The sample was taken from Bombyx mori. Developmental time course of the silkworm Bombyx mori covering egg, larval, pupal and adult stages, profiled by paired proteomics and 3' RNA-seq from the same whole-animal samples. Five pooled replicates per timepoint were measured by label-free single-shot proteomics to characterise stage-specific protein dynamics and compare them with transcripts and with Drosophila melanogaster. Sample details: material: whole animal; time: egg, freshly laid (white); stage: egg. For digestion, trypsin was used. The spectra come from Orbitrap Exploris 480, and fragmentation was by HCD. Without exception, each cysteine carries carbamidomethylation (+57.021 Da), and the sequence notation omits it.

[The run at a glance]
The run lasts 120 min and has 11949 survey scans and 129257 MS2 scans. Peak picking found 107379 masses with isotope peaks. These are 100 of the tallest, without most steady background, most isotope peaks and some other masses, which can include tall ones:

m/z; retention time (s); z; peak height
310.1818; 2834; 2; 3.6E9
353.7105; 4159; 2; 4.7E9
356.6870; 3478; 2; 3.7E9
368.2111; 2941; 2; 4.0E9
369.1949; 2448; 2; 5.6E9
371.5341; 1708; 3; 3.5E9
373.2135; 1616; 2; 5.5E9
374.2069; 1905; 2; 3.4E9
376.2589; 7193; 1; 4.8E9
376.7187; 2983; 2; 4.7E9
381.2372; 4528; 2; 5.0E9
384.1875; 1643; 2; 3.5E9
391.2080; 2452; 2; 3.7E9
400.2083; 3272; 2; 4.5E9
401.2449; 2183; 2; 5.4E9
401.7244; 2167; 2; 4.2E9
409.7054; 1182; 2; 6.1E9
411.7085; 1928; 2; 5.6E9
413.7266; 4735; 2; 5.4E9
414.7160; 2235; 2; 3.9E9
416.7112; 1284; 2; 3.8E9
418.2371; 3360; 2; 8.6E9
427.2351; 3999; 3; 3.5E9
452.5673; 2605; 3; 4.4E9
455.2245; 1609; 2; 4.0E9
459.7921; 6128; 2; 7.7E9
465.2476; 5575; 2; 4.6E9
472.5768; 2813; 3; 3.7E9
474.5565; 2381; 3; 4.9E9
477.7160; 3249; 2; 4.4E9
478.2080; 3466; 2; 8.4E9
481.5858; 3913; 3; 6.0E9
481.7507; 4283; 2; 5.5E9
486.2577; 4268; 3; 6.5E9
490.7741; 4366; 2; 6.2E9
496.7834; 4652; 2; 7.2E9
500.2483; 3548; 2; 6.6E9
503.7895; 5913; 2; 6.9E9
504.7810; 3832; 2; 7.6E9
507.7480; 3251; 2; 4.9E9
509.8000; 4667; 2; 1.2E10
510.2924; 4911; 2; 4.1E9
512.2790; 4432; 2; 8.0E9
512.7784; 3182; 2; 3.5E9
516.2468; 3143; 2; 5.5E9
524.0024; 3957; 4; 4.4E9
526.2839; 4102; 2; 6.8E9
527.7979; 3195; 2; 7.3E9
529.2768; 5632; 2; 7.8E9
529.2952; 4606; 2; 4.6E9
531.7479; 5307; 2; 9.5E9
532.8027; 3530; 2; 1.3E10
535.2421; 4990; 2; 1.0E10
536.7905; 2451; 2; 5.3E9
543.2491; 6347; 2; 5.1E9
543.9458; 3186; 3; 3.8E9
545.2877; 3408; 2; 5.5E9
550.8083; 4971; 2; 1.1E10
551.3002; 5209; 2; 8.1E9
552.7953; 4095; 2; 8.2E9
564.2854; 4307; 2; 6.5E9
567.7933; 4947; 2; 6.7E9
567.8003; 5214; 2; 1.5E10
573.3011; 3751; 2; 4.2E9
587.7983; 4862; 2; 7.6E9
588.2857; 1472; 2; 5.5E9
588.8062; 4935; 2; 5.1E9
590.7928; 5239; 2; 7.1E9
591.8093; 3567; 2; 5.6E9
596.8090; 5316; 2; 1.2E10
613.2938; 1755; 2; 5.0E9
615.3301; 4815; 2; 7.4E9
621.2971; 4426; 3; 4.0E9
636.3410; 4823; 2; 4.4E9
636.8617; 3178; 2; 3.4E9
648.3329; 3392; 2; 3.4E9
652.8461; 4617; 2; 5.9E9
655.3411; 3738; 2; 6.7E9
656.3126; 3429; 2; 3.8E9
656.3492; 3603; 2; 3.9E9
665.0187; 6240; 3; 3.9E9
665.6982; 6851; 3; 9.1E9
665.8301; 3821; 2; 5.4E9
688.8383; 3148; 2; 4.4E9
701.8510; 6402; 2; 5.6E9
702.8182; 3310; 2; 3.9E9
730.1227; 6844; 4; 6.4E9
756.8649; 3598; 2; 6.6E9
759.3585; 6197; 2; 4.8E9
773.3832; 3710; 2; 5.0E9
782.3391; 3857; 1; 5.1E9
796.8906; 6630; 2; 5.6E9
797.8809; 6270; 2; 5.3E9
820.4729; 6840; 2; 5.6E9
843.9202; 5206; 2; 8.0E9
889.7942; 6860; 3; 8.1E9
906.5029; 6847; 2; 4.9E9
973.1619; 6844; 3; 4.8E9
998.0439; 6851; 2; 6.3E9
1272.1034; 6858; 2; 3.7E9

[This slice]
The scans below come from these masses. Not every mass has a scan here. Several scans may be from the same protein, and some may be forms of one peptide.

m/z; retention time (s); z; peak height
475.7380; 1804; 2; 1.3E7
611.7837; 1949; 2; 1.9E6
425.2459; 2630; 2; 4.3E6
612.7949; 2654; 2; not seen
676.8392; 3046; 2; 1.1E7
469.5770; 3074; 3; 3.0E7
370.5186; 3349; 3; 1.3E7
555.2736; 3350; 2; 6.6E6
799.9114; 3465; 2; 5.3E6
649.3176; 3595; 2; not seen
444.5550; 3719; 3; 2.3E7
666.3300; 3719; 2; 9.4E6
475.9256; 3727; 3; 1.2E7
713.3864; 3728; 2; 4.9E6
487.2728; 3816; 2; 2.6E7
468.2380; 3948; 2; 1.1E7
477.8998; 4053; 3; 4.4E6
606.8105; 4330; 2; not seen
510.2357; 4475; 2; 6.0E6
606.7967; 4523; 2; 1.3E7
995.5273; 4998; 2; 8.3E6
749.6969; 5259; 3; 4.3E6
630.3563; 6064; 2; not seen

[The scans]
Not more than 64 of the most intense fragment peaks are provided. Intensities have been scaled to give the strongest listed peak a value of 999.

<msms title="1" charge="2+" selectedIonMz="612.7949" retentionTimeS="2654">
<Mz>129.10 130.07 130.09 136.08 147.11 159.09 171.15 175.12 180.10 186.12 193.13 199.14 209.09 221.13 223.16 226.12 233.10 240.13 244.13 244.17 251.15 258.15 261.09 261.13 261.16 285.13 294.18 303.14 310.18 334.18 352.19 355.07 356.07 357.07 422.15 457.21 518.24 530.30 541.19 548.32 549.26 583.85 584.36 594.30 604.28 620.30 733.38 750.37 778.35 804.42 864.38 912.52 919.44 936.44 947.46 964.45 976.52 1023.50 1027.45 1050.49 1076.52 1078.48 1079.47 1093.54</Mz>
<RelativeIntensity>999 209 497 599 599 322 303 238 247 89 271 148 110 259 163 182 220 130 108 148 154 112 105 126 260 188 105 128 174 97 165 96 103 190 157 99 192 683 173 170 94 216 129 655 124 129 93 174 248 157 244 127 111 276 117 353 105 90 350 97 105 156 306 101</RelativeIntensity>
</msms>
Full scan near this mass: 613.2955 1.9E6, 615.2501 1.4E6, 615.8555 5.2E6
Peptide: METRPYWNK (99%)
Protein: Calcium channel flower (A0A8R2G9G3)
Peak identities:
- y1-H2O, 129.10
- y1-NH3, 130.09
- immonium Y, 136.08
- y1, 147.11
- immonium W, 159.09
- a2, 233.10
- y2-NH3, 244.13
- b2, 261.09
- y2, 261.16
- b4, 518.24
- p-NH3^2+, 604.28
- a6, 750.37
- b6, 778.35
- a7, 936.44
- b7, 964.45
- y8-NH3, 1076.52
- b8, 1078.48
- y8, 1093.54

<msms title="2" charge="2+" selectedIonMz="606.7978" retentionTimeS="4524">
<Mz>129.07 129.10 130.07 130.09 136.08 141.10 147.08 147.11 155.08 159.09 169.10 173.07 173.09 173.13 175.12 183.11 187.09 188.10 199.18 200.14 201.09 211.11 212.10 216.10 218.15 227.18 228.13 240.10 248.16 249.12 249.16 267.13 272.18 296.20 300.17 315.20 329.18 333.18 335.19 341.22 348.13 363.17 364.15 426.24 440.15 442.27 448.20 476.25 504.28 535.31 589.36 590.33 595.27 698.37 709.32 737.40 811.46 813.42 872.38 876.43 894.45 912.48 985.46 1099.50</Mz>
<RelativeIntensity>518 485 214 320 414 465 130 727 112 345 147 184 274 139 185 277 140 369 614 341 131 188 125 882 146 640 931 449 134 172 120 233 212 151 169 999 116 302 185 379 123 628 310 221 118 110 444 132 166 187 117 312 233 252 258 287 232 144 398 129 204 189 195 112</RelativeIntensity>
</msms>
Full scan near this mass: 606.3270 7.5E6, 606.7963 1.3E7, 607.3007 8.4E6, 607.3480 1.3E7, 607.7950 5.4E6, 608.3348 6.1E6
Peptide: INIYNFN[Deamidated]GEK (99%)
Protein: Guanine nucleotide-binding protein subunit beta-like protein 1 (101741482, A0A8R1WGK0)
Peak identities:
- y1-H2O, 129.10
- y1-NH3, 130.09
- immonium Y, 136.08
- y1, 147.11
- a2, 200.14
- b2-NH3, 211.11
- b2, 228.13
- y3, 333.18
- b3, 341.22
- y4, 448.20
- b4, 504.28
- y5, 595.27
- y6, 709.32
- y7, 872.38
- y8, 985.46
- y9, 1099.50

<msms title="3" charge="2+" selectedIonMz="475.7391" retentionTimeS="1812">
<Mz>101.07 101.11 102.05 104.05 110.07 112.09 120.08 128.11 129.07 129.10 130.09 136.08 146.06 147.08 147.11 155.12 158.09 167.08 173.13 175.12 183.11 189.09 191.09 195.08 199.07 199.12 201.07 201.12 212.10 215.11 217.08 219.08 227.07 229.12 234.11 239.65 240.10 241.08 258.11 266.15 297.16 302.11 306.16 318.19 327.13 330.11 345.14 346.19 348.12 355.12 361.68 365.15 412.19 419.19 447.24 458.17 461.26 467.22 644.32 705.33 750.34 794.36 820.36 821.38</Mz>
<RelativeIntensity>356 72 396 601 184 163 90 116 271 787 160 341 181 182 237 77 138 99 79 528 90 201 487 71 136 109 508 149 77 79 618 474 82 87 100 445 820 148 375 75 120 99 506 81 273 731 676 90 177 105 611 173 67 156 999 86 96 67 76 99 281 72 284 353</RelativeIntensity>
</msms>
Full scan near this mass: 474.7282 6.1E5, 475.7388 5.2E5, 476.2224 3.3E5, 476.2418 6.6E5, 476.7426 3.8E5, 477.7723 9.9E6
Peptide: KASIEDMR via the M+1 peak (60%) or something else (40%)
Protein: Calcium channel flower (A0A8R2G9G3), if the peptide is right
Peak identities:
- a1, 101.11
- immonium E, 102.05
- immonium M, 104.05
- immonium R-NH3, 112.09
- y1-NH3, 158.09
- y1, 175.12
- b2-NH3, 183.11
- y2, 306.16
- b6, 644.32
- y6, 750.34
- y7, 821.38

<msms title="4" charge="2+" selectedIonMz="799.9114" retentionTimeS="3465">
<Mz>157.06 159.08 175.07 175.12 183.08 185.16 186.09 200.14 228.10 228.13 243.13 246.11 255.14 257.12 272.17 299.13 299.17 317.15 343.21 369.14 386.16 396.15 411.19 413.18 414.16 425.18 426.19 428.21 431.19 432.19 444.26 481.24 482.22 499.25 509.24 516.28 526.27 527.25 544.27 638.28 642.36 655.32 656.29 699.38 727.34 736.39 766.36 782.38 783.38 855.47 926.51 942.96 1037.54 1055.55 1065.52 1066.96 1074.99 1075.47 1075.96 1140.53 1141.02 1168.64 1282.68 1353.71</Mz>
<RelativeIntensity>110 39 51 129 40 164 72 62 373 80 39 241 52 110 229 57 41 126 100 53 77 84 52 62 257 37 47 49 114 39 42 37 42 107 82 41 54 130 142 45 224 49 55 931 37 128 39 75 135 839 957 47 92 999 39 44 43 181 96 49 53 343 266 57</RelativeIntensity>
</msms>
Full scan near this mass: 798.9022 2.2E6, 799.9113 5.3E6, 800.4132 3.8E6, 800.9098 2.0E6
Peptide: SSAANLEAGVGPTTAPR (99%)
Protein: Calcium channel flower (A0A8R2G9G3)
Peak identities:
- b2-H2O, 157.06
- int(SA), 159.08
- b2, 175.07
- y1, 175.12
- int(AN), 186.09
- int(NL-CO), 200.14
- b3-H2O, 228.10
- int(NL), 228.13
- int(LE), 243.13
- b3, 246.11
- y2-NH3, 255.14
- int(AAN), 257.12
- y2, 272.17
- b4-H2O, 299.13
- int(ANL), 299.17
- b4, 317.15
- y3, 343.21
- b5-H2O, 413.18
- b5-NH3, 414.16
- int(ANLE), 428.21
- b5, 431.19
- y4, 444.26
- a6, 516.28
- b6-H2O, 526.27
- b6-NH3, 527.25
- b6, 544.27
- y6, 642.36
- b7-NH3, 656.29
- y7, 699.38
- y9, 855.47
- y10, 926.51
- y11-H2O, 1037.54
- y11, 1055.55
- y12, 1168.64
- y13, 1282.68
- y14, 1353.71

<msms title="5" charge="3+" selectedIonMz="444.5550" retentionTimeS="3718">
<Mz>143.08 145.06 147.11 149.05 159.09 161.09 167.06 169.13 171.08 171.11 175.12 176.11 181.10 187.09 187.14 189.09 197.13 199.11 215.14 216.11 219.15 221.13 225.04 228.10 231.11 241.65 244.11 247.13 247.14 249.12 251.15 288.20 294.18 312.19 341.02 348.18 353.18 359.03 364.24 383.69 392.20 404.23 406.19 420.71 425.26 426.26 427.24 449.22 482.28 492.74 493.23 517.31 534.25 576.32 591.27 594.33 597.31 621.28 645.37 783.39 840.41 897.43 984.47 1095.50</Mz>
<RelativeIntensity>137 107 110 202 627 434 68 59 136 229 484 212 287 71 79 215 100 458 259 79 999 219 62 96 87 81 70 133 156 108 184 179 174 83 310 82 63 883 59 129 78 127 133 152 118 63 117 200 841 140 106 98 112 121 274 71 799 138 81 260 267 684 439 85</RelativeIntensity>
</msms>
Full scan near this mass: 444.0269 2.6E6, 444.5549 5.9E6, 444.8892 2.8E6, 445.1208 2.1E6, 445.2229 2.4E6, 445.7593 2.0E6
Peptide: VFTSGGWDGHIR (99%)
Protein: Guanine nucleotide-binding protein subunit beta-like protein 1 (101741482, A0A8R1WGK0)
Peak identities:
- int(SG), 145.06
- immonium W, 159.09
- int(TS-CO), 161.09
- int(TS-H2O), 171.08
- y1, 175.12
- int(TS), 189.09
- int(GW-CO), 216.11
- a2, 219.15
- int(FT-CO), 221.13
- int(FT-H2O), 231.11
- y4^2+, 241.65
- int(GW), 244.11
- b2, 247.14
- int(FT), 249.12
- y2, 288.20
- y6-NH3^2+, 383.69
- y6^2+, 392.20
- y7^2+, 420.71
- y3, 425.26
- y8^2+, 449.22
- y4, 482.28
- y9^2+, 492.74
- y5, 597.31
- y6, 783.39
- y7, 840.41
- y8, 897.43
- y9, 984.47
Probable second peptide in the scan: HLIETFGGAACR (3+), giving b2 251.15, b3 364.24, y3 406.19, y5 534.25, y6 591.27, b5 594.33

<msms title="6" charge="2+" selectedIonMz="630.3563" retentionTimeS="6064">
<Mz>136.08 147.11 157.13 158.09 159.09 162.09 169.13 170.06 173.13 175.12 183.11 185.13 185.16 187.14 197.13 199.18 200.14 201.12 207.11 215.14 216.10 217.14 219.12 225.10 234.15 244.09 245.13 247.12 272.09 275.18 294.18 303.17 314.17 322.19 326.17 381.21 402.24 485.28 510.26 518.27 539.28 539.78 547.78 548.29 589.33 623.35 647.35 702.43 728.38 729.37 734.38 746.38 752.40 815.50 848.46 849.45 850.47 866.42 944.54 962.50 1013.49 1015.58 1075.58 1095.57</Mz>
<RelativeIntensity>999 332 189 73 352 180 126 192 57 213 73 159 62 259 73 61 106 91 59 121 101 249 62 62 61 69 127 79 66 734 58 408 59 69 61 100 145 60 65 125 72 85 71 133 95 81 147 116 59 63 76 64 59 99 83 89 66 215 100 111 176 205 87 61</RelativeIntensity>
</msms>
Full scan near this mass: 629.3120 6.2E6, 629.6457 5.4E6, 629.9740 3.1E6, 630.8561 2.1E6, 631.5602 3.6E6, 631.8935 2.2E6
Peptide: MLAELLVVSER (90%)
Protein: Uncharacterized protein (A0A8R2DLB2)
Peak identities:
- y1-NH3, 158.09
- y1, 175.12
- a2, 217.14
- b2, 245.13
- y5, 589.33
- y6, 702.43
- y7, 815.50
- y8, 944.54
- y9, 1015.58

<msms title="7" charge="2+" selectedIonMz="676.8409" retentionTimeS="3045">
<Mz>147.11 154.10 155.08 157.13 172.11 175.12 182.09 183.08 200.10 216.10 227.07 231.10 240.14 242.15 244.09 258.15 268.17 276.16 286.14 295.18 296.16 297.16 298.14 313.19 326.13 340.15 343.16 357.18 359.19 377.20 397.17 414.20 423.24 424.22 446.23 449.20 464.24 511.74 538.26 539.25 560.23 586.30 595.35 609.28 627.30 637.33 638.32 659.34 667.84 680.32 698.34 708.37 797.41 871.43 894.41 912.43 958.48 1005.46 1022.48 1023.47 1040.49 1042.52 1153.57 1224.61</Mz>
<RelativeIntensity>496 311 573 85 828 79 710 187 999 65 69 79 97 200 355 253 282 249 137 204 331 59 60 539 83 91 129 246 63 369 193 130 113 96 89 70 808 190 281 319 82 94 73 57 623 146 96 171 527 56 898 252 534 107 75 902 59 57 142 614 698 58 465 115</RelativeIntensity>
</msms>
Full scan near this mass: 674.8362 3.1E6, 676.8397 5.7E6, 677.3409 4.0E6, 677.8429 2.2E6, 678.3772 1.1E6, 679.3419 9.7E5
Peptide: QAIQDVAYSTEK (99%)
Protein: Guanine nucleotide-binding protein subunit beta-like protein 1 (101741482, A0A8R1WGK0)
Peak identities:
- y1, 147.11
- a2, 172.11
- b2-H2O, 182.09
- b2-NH3, 183.08
- b2, 200.10
- int(QD-CO), 216.10
- int(TE), 231.10
- int(IQ), 242.15
- int(QD), 244.09
- y2-H2O, 258.15
- y2, 276.16
- int(DVA), 286.14
- b3-H2O, 295.18
- b3-NH3, 296.16
- b3, 313.19
- int(QDV), 343.16
- int(IQD), 357.18
- y3-H2O, 359.19
- y3, 377.20
- int(QDVA), 414.20
- b4-H2O, 423.24
- b4-NH3, 424.22
- y4-H2O, 446.23
- int(DVAY), 449.20
- y4, 464.24
- y9-H2O^2+, 511.74
- b5-H2O, 538.26
- b5-NH3, 539.25
- y5, 627.30
- b6-H2O, 637.33
- p-H2O^2+, 667.84
- y6, 698.34
- b7-H2O, 708.37
- y7, 797.41
- b8-H2O, 871.43
- y8-H2O, 894.41
- y8, 912.43
- y9-H2O, 1022.48
- y9-NH3, 1023.47
- y9, 1040.49
- y10, 1153.57
- y11, 1224.61

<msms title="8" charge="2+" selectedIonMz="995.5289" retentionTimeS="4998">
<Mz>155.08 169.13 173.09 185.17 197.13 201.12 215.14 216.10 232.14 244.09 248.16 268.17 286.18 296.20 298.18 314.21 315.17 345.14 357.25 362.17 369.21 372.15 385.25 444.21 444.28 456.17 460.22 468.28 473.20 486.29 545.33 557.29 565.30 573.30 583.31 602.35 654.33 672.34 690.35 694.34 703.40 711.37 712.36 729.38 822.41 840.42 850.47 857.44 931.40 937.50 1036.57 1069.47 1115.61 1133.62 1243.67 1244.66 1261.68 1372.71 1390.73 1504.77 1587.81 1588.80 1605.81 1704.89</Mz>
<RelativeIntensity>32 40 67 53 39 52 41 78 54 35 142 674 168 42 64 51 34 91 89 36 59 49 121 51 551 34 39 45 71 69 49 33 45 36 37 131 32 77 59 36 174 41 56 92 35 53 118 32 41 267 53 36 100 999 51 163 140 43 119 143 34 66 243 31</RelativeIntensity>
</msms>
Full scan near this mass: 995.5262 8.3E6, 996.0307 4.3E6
Peptide: ATLVTNEQPVSFTGTPVTK (99%)
Protein: Calcium channel flower (A0A8R2G9G3)
Peak identities:
- b2-H2O, 155.08
- int(PV-CO), 169.13
- b2, 173.09
- int(PV), 197.13
- int(VT), 201.12
- int(TL), 215.14
- int(TN), 216.10
- int(NE), 244.09
- y2, 248.16
- b3-H2O, 268.17
- b3, 286.18
- int(TLV-H2O), 296.20
- int(TPV), 298.18
- int(TLV), 314.21
- int(VTN), 315.17
- int(TNE), 345.14
- a4, 357.25
- int(NEQ), 372.15
- b4, 385.25
- int(VTNE), 444.21
- y4, 444.28
- b5-H2O, 468.28
- int(TNEQ), 473.20
- b5, 486.29
- y5, 545.33
- b6-NH3, 583.31
- y6, 602.35
- y7, 703.40
- b7-H2O, 711.37
- b7-NH3, 712.36
- b7, 729.38
- b8-NH3, 840.42
- y8, 850.47
- b8, 857.44
- y9, 937.50
- y10, 1036.57
- y11-H2O, 1115.61
- y11, 1133.62
- y12-H2O, 1243.67
- y12-NH3, 1244.66
- y12, 1261.68
- y13-H2O, 1372.71
- y13, 1390.73
- y14, 1504.77
- y15-H2O, 1587.81
- y15-NH3, 1588.80
- y15, 1605.81
- y16, 1704.89

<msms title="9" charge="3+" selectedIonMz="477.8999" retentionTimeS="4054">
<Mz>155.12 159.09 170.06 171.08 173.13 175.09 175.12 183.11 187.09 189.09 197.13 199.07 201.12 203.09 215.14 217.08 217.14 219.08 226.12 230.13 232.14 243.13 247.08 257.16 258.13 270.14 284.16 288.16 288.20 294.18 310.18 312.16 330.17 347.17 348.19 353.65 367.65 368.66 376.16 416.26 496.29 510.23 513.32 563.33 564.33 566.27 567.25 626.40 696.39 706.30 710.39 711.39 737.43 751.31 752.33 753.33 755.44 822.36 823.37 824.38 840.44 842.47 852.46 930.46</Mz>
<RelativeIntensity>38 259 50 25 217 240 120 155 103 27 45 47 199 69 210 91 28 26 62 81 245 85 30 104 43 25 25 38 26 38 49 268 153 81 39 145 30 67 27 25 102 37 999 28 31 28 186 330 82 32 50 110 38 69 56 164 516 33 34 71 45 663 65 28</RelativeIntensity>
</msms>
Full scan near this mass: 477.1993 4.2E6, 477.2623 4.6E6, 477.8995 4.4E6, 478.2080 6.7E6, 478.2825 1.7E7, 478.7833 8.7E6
Peptide: AADMIKEDTYKF (60%) or something else (40%)
Protein: Glucose-methanol-choline oxidoreductase N-terminal domain-containing protein (A0A8R2LYU6), if the peptide is right
Peak identities:
- y2, 294.18
- y7, 930.46
Probable second peptide in the scan: LSELPQIR (2+), giving y1 175.12, b2 201.12, y2 288.20, b3 330.17, y3 416.26, y4 513.32, y5 626.40, y6 755.44, y7 842.47

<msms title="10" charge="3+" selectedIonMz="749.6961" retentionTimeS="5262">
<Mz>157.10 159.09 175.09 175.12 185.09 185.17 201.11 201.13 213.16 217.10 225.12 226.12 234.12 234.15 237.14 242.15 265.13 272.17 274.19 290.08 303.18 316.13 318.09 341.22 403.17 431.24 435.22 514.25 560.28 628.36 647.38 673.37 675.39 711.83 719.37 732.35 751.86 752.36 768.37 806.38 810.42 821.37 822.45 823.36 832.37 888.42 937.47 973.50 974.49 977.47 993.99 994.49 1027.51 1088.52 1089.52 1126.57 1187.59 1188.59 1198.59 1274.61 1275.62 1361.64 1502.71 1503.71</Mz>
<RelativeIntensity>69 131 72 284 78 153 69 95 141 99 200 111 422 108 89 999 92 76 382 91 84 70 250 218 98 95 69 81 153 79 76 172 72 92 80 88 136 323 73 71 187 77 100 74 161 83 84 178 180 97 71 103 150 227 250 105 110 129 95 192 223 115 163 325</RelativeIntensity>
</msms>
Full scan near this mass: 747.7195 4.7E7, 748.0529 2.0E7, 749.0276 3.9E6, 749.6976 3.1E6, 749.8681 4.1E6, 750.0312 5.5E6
Peptide: LQVLECPMSVDYHLEQQR via the M+2 peak (99%)
Protein: Guanine nucleotide-binding protein subunit beta-like protein 1 (101741482, A0A8R1WGK0)
Peak identities:
- y1, 175.12
- b2-NH3, 225.12
- b2, 242.15
- y2, 303.18
- b3, 341.22
- y3, 431.24
- y4, 560.28
- y5, 673.37
- y12^2+, 751.86
- y12^2+ 13C, 752.36
- y6, 810.42
- y13-NH3^2+, 823.36
- y7, 973.50
- y7 13C, 974.49
- y8, 1088.52
- y8 13C, 1089.52
- y9, 1187.59
- y9 13C, 1188.59
- y10, 1274.61
- y10 13C, 1275.62
- y12, 1502.71
- y12 13C, 1503.71

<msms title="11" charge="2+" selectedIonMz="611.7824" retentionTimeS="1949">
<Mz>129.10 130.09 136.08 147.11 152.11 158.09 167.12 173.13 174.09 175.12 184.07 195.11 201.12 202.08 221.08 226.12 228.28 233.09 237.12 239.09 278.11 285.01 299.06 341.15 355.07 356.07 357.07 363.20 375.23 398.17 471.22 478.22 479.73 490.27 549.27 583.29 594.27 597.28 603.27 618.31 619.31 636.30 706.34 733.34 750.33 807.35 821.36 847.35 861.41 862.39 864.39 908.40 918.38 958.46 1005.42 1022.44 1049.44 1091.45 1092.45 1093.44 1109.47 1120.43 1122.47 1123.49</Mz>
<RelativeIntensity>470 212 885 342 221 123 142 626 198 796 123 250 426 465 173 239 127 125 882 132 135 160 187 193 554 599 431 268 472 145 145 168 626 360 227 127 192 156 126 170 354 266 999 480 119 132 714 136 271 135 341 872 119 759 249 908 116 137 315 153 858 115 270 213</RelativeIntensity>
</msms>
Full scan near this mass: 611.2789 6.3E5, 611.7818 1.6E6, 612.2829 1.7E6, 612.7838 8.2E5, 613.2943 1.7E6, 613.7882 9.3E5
Peptide: LSNSDSEDSLR (99%)
Protein: Uncharacterized protein (A0A8R2DLB2)
Peak identities:
- y1-NH3, 158.09
- a2, 173.13
- y1, 175.12
- b2, 201.12
- y3, 375.23
- y4, 490.27
- p-NH3^2+, 603.27
- y5, 619.31
- y6, 706.34
- y7, 821.36
- y8, 908.40
- y9-NH3, 1005.42
- y9, 1022.44
- y10-NH3, 1092.45
- y10, 1109.47

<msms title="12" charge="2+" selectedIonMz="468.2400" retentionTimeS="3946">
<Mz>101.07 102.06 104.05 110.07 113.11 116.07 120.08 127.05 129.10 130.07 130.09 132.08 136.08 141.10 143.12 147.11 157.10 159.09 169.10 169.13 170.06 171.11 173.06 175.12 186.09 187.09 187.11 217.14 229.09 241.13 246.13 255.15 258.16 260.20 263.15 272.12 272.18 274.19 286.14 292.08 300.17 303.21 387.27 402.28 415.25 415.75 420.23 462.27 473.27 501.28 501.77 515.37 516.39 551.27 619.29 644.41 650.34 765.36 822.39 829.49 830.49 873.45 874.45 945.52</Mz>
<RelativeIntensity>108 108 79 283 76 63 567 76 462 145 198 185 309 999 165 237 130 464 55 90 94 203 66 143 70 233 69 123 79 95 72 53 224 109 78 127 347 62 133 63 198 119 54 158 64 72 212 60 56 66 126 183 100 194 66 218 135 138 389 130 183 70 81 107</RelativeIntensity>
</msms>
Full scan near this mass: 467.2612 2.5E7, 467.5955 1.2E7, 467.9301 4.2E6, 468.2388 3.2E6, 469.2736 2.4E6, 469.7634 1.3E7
Peptide: LGDVMCLK (99%)
Protein: Guanine nucleotide-binding protein subunit beta-like protein 1 (101741482, A0A8R1WGK0)
Peak identities:
- immonium M, 104.05
- y1-H2O, 129.10
- y1-NH3, 130.09
- a2, 143.12
- y1, 147.11
- b2, 171.11
- y2, 260.20
- int(GDV), 272.12
- b3, 286.14
- y3, 420.23
- y4, 551.27
- y5, 650.34
- y6, 765.36
- y7, 822.39

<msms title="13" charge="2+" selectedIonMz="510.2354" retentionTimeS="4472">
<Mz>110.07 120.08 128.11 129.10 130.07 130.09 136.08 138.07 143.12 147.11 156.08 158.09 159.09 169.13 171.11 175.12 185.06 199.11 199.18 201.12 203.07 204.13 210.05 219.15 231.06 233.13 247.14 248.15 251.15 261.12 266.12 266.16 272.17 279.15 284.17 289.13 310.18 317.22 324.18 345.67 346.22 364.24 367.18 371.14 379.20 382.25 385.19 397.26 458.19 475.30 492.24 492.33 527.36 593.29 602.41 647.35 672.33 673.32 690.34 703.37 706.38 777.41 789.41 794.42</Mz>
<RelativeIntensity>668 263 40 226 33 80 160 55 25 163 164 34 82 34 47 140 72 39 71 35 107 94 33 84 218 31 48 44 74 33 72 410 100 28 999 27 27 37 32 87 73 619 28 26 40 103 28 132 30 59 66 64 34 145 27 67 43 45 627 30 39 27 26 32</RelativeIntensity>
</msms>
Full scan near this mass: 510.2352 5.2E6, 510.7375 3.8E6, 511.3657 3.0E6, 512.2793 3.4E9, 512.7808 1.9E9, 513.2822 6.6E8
Peptide: DDVPTWMR (99%)
Protein: Calcium channel flower (A0A8R2G9G3)
Peak identities:
- y1-NH3, 158.09
- immonium W, 159.09
- y1, 175.12
- a2, 203.07
- b2, 231.06
- y2-NH3, 289.13
- y5^2+, 345.67
- int(PTW-H2O), 367.18
- int(PTW), 385.19
- y3, 492.24
- y4, 593.29
- y5-H2O, 672.33
- y5-NH3, 673.32
- y5, 690.34
- y6, 789.41

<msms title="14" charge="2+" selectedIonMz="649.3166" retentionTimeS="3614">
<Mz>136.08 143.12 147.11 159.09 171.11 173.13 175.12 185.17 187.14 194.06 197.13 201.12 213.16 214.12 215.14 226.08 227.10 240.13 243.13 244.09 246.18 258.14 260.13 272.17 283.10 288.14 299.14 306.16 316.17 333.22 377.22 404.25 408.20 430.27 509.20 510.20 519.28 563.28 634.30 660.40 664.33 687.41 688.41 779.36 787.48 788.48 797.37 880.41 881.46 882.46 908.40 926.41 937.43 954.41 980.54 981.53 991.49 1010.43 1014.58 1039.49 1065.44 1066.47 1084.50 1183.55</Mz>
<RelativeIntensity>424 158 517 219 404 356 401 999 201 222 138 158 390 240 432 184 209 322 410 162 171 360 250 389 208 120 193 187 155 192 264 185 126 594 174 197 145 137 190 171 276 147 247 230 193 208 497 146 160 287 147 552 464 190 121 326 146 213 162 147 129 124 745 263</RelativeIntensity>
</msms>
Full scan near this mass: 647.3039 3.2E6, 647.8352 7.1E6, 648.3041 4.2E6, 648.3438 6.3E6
Peptide: LGSLEYDDASVK via the M+1 peak (90%)
Protein: Guanine nucleotide-binding protein subunit beta-like protein 1 (101741482, A0A8R1WGK0)
Peak identities:
- immonium Y, 136.08
- a2, 143.12
- y1, 147.11
- b2, 171.11
- b3-H2O, 240.13
- y2, 246.18
- b3, 258.14
- y3, 333.22
- y4, 404.25
- y5, 519.28
- y6, 634.30
- y7-H2O, 779.36
- y7, 797.37
- y8-H2O, 908.40
- y8, 926.41
- y9, 1039.49
- y11, 1183.55

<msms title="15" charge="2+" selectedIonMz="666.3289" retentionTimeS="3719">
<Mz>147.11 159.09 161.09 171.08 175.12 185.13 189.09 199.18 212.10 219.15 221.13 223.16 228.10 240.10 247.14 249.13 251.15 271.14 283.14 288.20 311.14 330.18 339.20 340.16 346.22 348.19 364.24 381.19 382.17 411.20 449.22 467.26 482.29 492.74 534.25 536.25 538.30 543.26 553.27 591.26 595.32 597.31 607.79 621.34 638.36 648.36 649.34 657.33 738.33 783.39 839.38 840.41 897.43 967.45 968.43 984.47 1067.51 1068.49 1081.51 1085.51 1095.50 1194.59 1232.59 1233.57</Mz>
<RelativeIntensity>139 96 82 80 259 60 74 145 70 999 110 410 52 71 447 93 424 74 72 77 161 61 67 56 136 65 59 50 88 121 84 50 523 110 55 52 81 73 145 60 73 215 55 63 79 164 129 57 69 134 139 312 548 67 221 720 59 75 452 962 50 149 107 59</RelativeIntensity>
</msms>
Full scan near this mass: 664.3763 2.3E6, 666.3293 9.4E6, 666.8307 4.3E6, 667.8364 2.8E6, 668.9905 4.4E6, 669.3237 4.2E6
The same neutral mass as scan 5, in a different charge state and at about the same time. Recurring here: scan 5's y4, y5, y6, y7, y8, y8^2+, y9 and y9^2+.
Peptide: VFTSGGWDGHIR (99%)
Protein: Guanine nucleotide-binding protein subunit beta-like protein 1 (101741482, A0A8R1WGK0)
Peak identities:
- immonium W, 159.09
- int(TS-CO), 161.09
- int(TS-H2O), 171.08
- y1, 175.12
- int(TS), 189.09
- a2, 219.15
- int(FT-CO), 221.13
- int(HI-CO), 223.16
- b2, 247.14
- int(FT), 249.13
- int(HI), 251.15
- y2, 288.20
- b3-H2O, 330.18
- b3, 348.19
- y8^2+, 449.22
- y4, 482.29
- y9^2+, 492.74
- y10-H2O^2+, 534.25
- y10^2+, 543.26
- y5, 597.31
- y11-H2O^2+, 607.79
- p-H2O^2+, 657.33
- y6, 783.39
- y7, 840.41
- y8, 897.43
- y9-NH3, 967.45
- y9, 984.47
- y10-H2O, 1067.51
- y10-NH3, 1068.49
- y10, 1085.51
- y11, 1232.59

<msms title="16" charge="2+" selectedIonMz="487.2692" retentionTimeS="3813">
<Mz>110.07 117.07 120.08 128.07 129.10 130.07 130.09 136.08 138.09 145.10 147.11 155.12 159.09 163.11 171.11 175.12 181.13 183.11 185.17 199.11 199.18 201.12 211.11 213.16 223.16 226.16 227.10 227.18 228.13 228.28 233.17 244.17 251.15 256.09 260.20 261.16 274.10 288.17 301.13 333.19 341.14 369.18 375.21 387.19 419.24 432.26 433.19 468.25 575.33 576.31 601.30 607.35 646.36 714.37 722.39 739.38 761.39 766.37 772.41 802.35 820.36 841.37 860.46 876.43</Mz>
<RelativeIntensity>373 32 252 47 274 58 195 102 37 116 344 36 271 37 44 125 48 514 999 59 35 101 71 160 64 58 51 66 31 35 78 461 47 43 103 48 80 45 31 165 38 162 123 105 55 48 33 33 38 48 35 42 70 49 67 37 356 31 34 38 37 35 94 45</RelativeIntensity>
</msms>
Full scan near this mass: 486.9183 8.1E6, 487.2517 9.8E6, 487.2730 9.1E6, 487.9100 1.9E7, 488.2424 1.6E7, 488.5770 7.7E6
Peptide: IVDASIMPK (90%)
Protein: Glucose-methanol-choline oxidoreductase N-terminal domain-containing protein (A0A8R2LYU6)
Peak identities:
- y1-H2O, 129.10
- y1-NH3, 130.09
- y1, 147.11
- a2, 185.17
- b2, 213.16
- y2-H2O, 226.16
- y2, 244.17
- int(DAS-H2O), 256.09
- int(DAS), 274.10
- y3, 375.21
- int(DASI), 387.19
- b5-H2O, 468.25
- y5, 575.33
- y6, 646.36
- y7, 761.39
- y8, 860.46

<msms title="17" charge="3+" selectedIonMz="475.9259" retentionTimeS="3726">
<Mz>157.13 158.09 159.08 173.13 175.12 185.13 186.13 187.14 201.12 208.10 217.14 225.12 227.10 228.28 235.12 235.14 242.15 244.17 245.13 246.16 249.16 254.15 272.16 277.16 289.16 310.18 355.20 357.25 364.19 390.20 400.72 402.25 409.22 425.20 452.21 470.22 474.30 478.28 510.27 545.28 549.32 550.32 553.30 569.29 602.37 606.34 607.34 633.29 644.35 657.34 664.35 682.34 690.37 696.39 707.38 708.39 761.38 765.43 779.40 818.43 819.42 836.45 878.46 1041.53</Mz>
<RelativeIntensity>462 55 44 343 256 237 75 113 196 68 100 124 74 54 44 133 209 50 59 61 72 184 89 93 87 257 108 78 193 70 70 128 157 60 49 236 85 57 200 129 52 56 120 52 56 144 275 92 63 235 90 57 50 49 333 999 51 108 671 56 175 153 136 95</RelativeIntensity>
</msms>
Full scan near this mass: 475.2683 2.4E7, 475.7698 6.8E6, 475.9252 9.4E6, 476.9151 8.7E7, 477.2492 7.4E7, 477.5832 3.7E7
Peptide: LASLYVPEKDYK (99%)
Protein: Guanine nucleotide-binding protein subunit beta-like protein 1 (101741482, A0A8R1WGK0)
Peak identities:
- a2, 157.13
- b2, 185.13
- a3, 244.17
- b3-H2O, 254.15
- b3, 272.16
- y4^2+, 277.16
- y2, 310.18
- int(SLY), 364.19
- y6^2+, 390.20
- y3, 425.20
- int(PEKD), 470.22
- y4, 553.30
- y9-NH3^2+, 569.29
- int(PEKDY), 633.29
- y5, 682.34
- y6-H2O, 761.38
- y6, 779.40
- y7, 878.46
- y8, 1041.53

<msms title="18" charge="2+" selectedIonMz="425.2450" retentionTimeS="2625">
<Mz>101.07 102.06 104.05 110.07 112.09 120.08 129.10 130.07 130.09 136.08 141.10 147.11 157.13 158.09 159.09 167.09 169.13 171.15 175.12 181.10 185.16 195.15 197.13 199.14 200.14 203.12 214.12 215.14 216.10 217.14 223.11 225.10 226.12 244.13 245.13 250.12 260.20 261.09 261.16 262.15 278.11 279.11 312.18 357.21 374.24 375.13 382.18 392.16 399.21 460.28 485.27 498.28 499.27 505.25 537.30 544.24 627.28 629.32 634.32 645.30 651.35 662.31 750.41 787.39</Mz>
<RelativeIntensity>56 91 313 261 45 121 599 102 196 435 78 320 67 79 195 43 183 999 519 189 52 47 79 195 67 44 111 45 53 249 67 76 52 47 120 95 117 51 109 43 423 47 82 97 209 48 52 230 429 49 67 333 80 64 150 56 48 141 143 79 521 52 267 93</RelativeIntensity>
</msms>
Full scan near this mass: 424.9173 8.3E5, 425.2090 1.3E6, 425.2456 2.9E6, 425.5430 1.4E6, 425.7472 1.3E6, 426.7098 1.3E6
Peptide: VVNYNLK (99%)
Protein: Glucose-methanol-choline oxidoreductase N-terminal domain-containing protein (A0A8R2LYU6)
Peak identities:
- y1-H2O, 129.10
- y1-NH3, 130.09
- immonium Y, 136.08
- y1, 147.11
- a2, 171.15
- b2, 199.14
- y2, 260.20
- y3-NH3, 357.21
- y3, 374.24
- int(NYN), 392.16
- y4, 537.30
- y5-NH3, 634.32
- y5, 651.35
- y6, 750.41

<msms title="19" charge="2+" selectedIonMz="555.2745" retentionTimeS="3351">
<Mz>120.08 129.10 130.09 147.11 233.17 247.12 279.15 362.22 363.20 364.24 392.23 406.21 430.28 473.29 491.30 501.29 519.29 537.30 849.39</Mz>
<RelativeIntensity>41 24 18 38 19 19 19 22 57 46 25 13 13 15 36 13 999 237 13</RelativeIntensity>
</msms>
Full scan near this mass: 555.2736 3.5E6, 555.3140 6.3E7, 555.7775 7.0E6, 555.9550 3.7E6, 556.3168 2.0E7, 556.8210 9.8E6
Peptide: FLSHEYWK (90%)
Protein: Glucose-methanol-choline oxidoreductase N-terminal domain-containing protein (A0A8R2LYU6)
Peak identities:
- immonium F, 120.08
- y1-H2O, 129.10
- y1-NH3, 130.09
- y1, 147.11
- a2, 233.17
- y6, 849.39

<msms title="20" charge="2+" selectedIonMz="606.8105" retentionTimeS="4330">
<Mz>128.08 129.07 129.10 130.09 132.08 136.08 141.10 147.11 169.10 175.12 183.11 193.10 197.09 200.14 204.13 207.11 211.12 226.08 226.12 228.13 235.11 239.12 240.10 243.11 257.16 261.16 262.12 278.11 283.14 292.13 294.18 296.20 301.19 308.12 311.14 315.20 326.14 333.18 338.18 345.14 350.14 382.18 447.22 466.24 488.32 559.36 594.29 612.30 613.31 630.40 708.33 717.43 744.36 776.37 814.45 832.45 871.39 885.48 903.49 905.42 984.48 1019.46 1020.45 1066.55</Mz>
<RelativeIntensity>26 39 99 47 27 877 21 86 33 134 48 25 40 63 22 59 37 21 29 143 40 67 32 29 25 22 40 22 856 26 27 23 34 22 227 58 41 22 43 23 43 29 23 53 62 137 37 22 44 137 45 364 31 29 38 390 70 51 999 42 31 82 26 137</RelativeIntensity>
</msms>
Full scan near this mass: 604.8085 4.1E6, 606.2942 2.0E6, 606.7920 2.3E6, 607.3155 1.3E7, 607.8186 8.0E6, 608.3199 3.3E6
Peptide: INIYNFNGEK via the M+1 peak (90%)
Protein: Guanine nucleotide-binding protein subunit beta-like protein 1 (101741482, A0A8R1WGK0)
Peak identities:
- y1-H2O, 129.10
- y1-NH3, 130.09
- immonium Y, 136.08
- y1, 147.11
- a2, 200.14
- b2, 228.13
- y3, 333.18
- y4, 447.22
- y5, 594.29
- y6, 708.33
- y7, 871.39
- y8, 984.48

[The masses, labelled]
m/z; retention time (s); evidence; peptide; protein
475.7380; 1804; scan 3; KASIEDMR via the M+1 peak (uncertain); Calcium channel flower (A0A8R2G9G3), if the peptide is right
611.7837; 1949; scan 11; LSNSDSEDSLR; Uncharacterized protein (A0A8R2DLB2)
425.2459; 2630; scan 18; VVNYNLK; Glucose-methanol-choline oxidoreductase N-terminal domain-containing protein (A0A8R2LYU6)
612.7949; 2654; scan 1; METRPYWNK; Calcium channel flower (A0A8R2G9G3)
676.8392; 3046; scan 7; QAIQDVAYSTEK; Guanine nucleotide-binding protein subunit beta-like protein 1 (A0A8R1WGK0)
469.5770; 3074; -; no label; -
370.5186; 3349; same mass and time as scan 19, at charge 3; FLSHEYWK; Glucose-methanol-choline oxidoreductase N-terminal domain-containing protein (A0A8R2LYU6)
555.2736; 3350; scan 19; FLSHEYWK; Glucose-methanol-choline oxidoreductase N-terminal domain-containing protein (A0A8R2LYU6)
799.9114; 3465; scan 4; SSAANLEAGVGPTTAPR; Calcium channel flower (A0A8R2G9G3)
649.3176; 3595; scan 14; LGSLEYDDASVK via the M+1 peak; Guanine nucleotide-binding protein subunit beta-like protein 1 (A0A8R1WGK0)
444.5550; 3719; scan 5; VFTSGGWDGHIR; Guanine nucleotide-binding protein subunit beta-like protein 1 (A0A8R1WGK0)
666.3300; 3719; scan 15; VFTSGGWDGHIR; Guanine nucleotide-binding protein subunit beta-like protein 1 (A0A8R1WGK0)
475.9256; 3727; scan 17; LASLYVPEKDYK; Guanine nucleotide-binding protein subunit beta-like protein 1 (A0A8R1WGK0)
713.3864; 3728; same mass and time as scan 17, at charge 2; LASLYVPEKDYK; Guanine nucleotide-binding protein subunit beta-like protein 1 (A0A8R1WGK0)
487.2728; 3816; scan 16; IVDASIMPK; Glucose-methanol-choline oxidoreductase N-terminal domain-containing protein (A0A8R2LYU6)
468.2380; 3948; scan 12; LGDVMCLK; Guanine nucleotide-binding protein subunit beta-like protein 1 (A0A8R1WGK0)
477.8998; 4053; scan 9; AADMIKEDTYKF (uncertain); Glucose-methanol-choline oxidoreductase N-terminal domain-containing protein (A0A8R2LYU6), if the peptide is right
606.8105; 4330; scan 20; INIYNFNGEK via the M+1 peak; Guanine nucleotide-binding protein subunit beta-like protein 1 (A0A8R1WGK0)
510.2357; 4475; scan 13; DDVPTWMR; Calcium channel flower (A0A8R2G9G3)
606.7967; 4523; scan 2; INIYNFN[Deamidated]GEK; Guanine nucleotide-binding protein subunit beta-like protein 1 (A0A8R1WGK0)
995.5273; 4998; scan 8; ATLVTNEQPVSFTGTPVTK; Calcium channel flower (A0A8R2G9G3)
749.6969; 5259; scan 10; LQVLECPMSVDYHLEQQR via the M+2 peak; Guanine nucleotide-binding protein subunit beta-like protein 1 (A0A8R1WGK0)
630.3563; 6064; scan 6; MLAELLVVSER; Uncharacterized protein (A0A8R2DLB2)

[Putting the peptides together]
- Scans 1, 4, 8 and 13: 4 peptides of Calcium channel flower (A0A8R2G9G3). These scans cover residues 22-29, 97-105 and 156-191 of its 191 residues. Scan 3 may belong here too.
- Scans 2, 5, 7, 10, 12, 14, 15, 17 and 20: 7 peptides of Guanine nucleotide-binding protein subunit beta-like protein 1 (101741482, A0A8R1WGK0). These scans cover residues 116-157, 191-208, 254-265 and 283-294 of its 322 residues.
- Scans 6 and 11: 2 peptides of Uncharacterized protein (A0A8R2DLB2). These scans cover residues 328-338 and 1347-1357 of its 1468 residues.
- Scans 16, 18 and 19: 3 peptides of Glucose-methanol-choline oxidoreductase N-terminal domain-containing protein (A0A8R2LYU6). These scans cover residues 504-510, 517-524 and 563-571 of its 599 residues. Scan 9 may belong here too.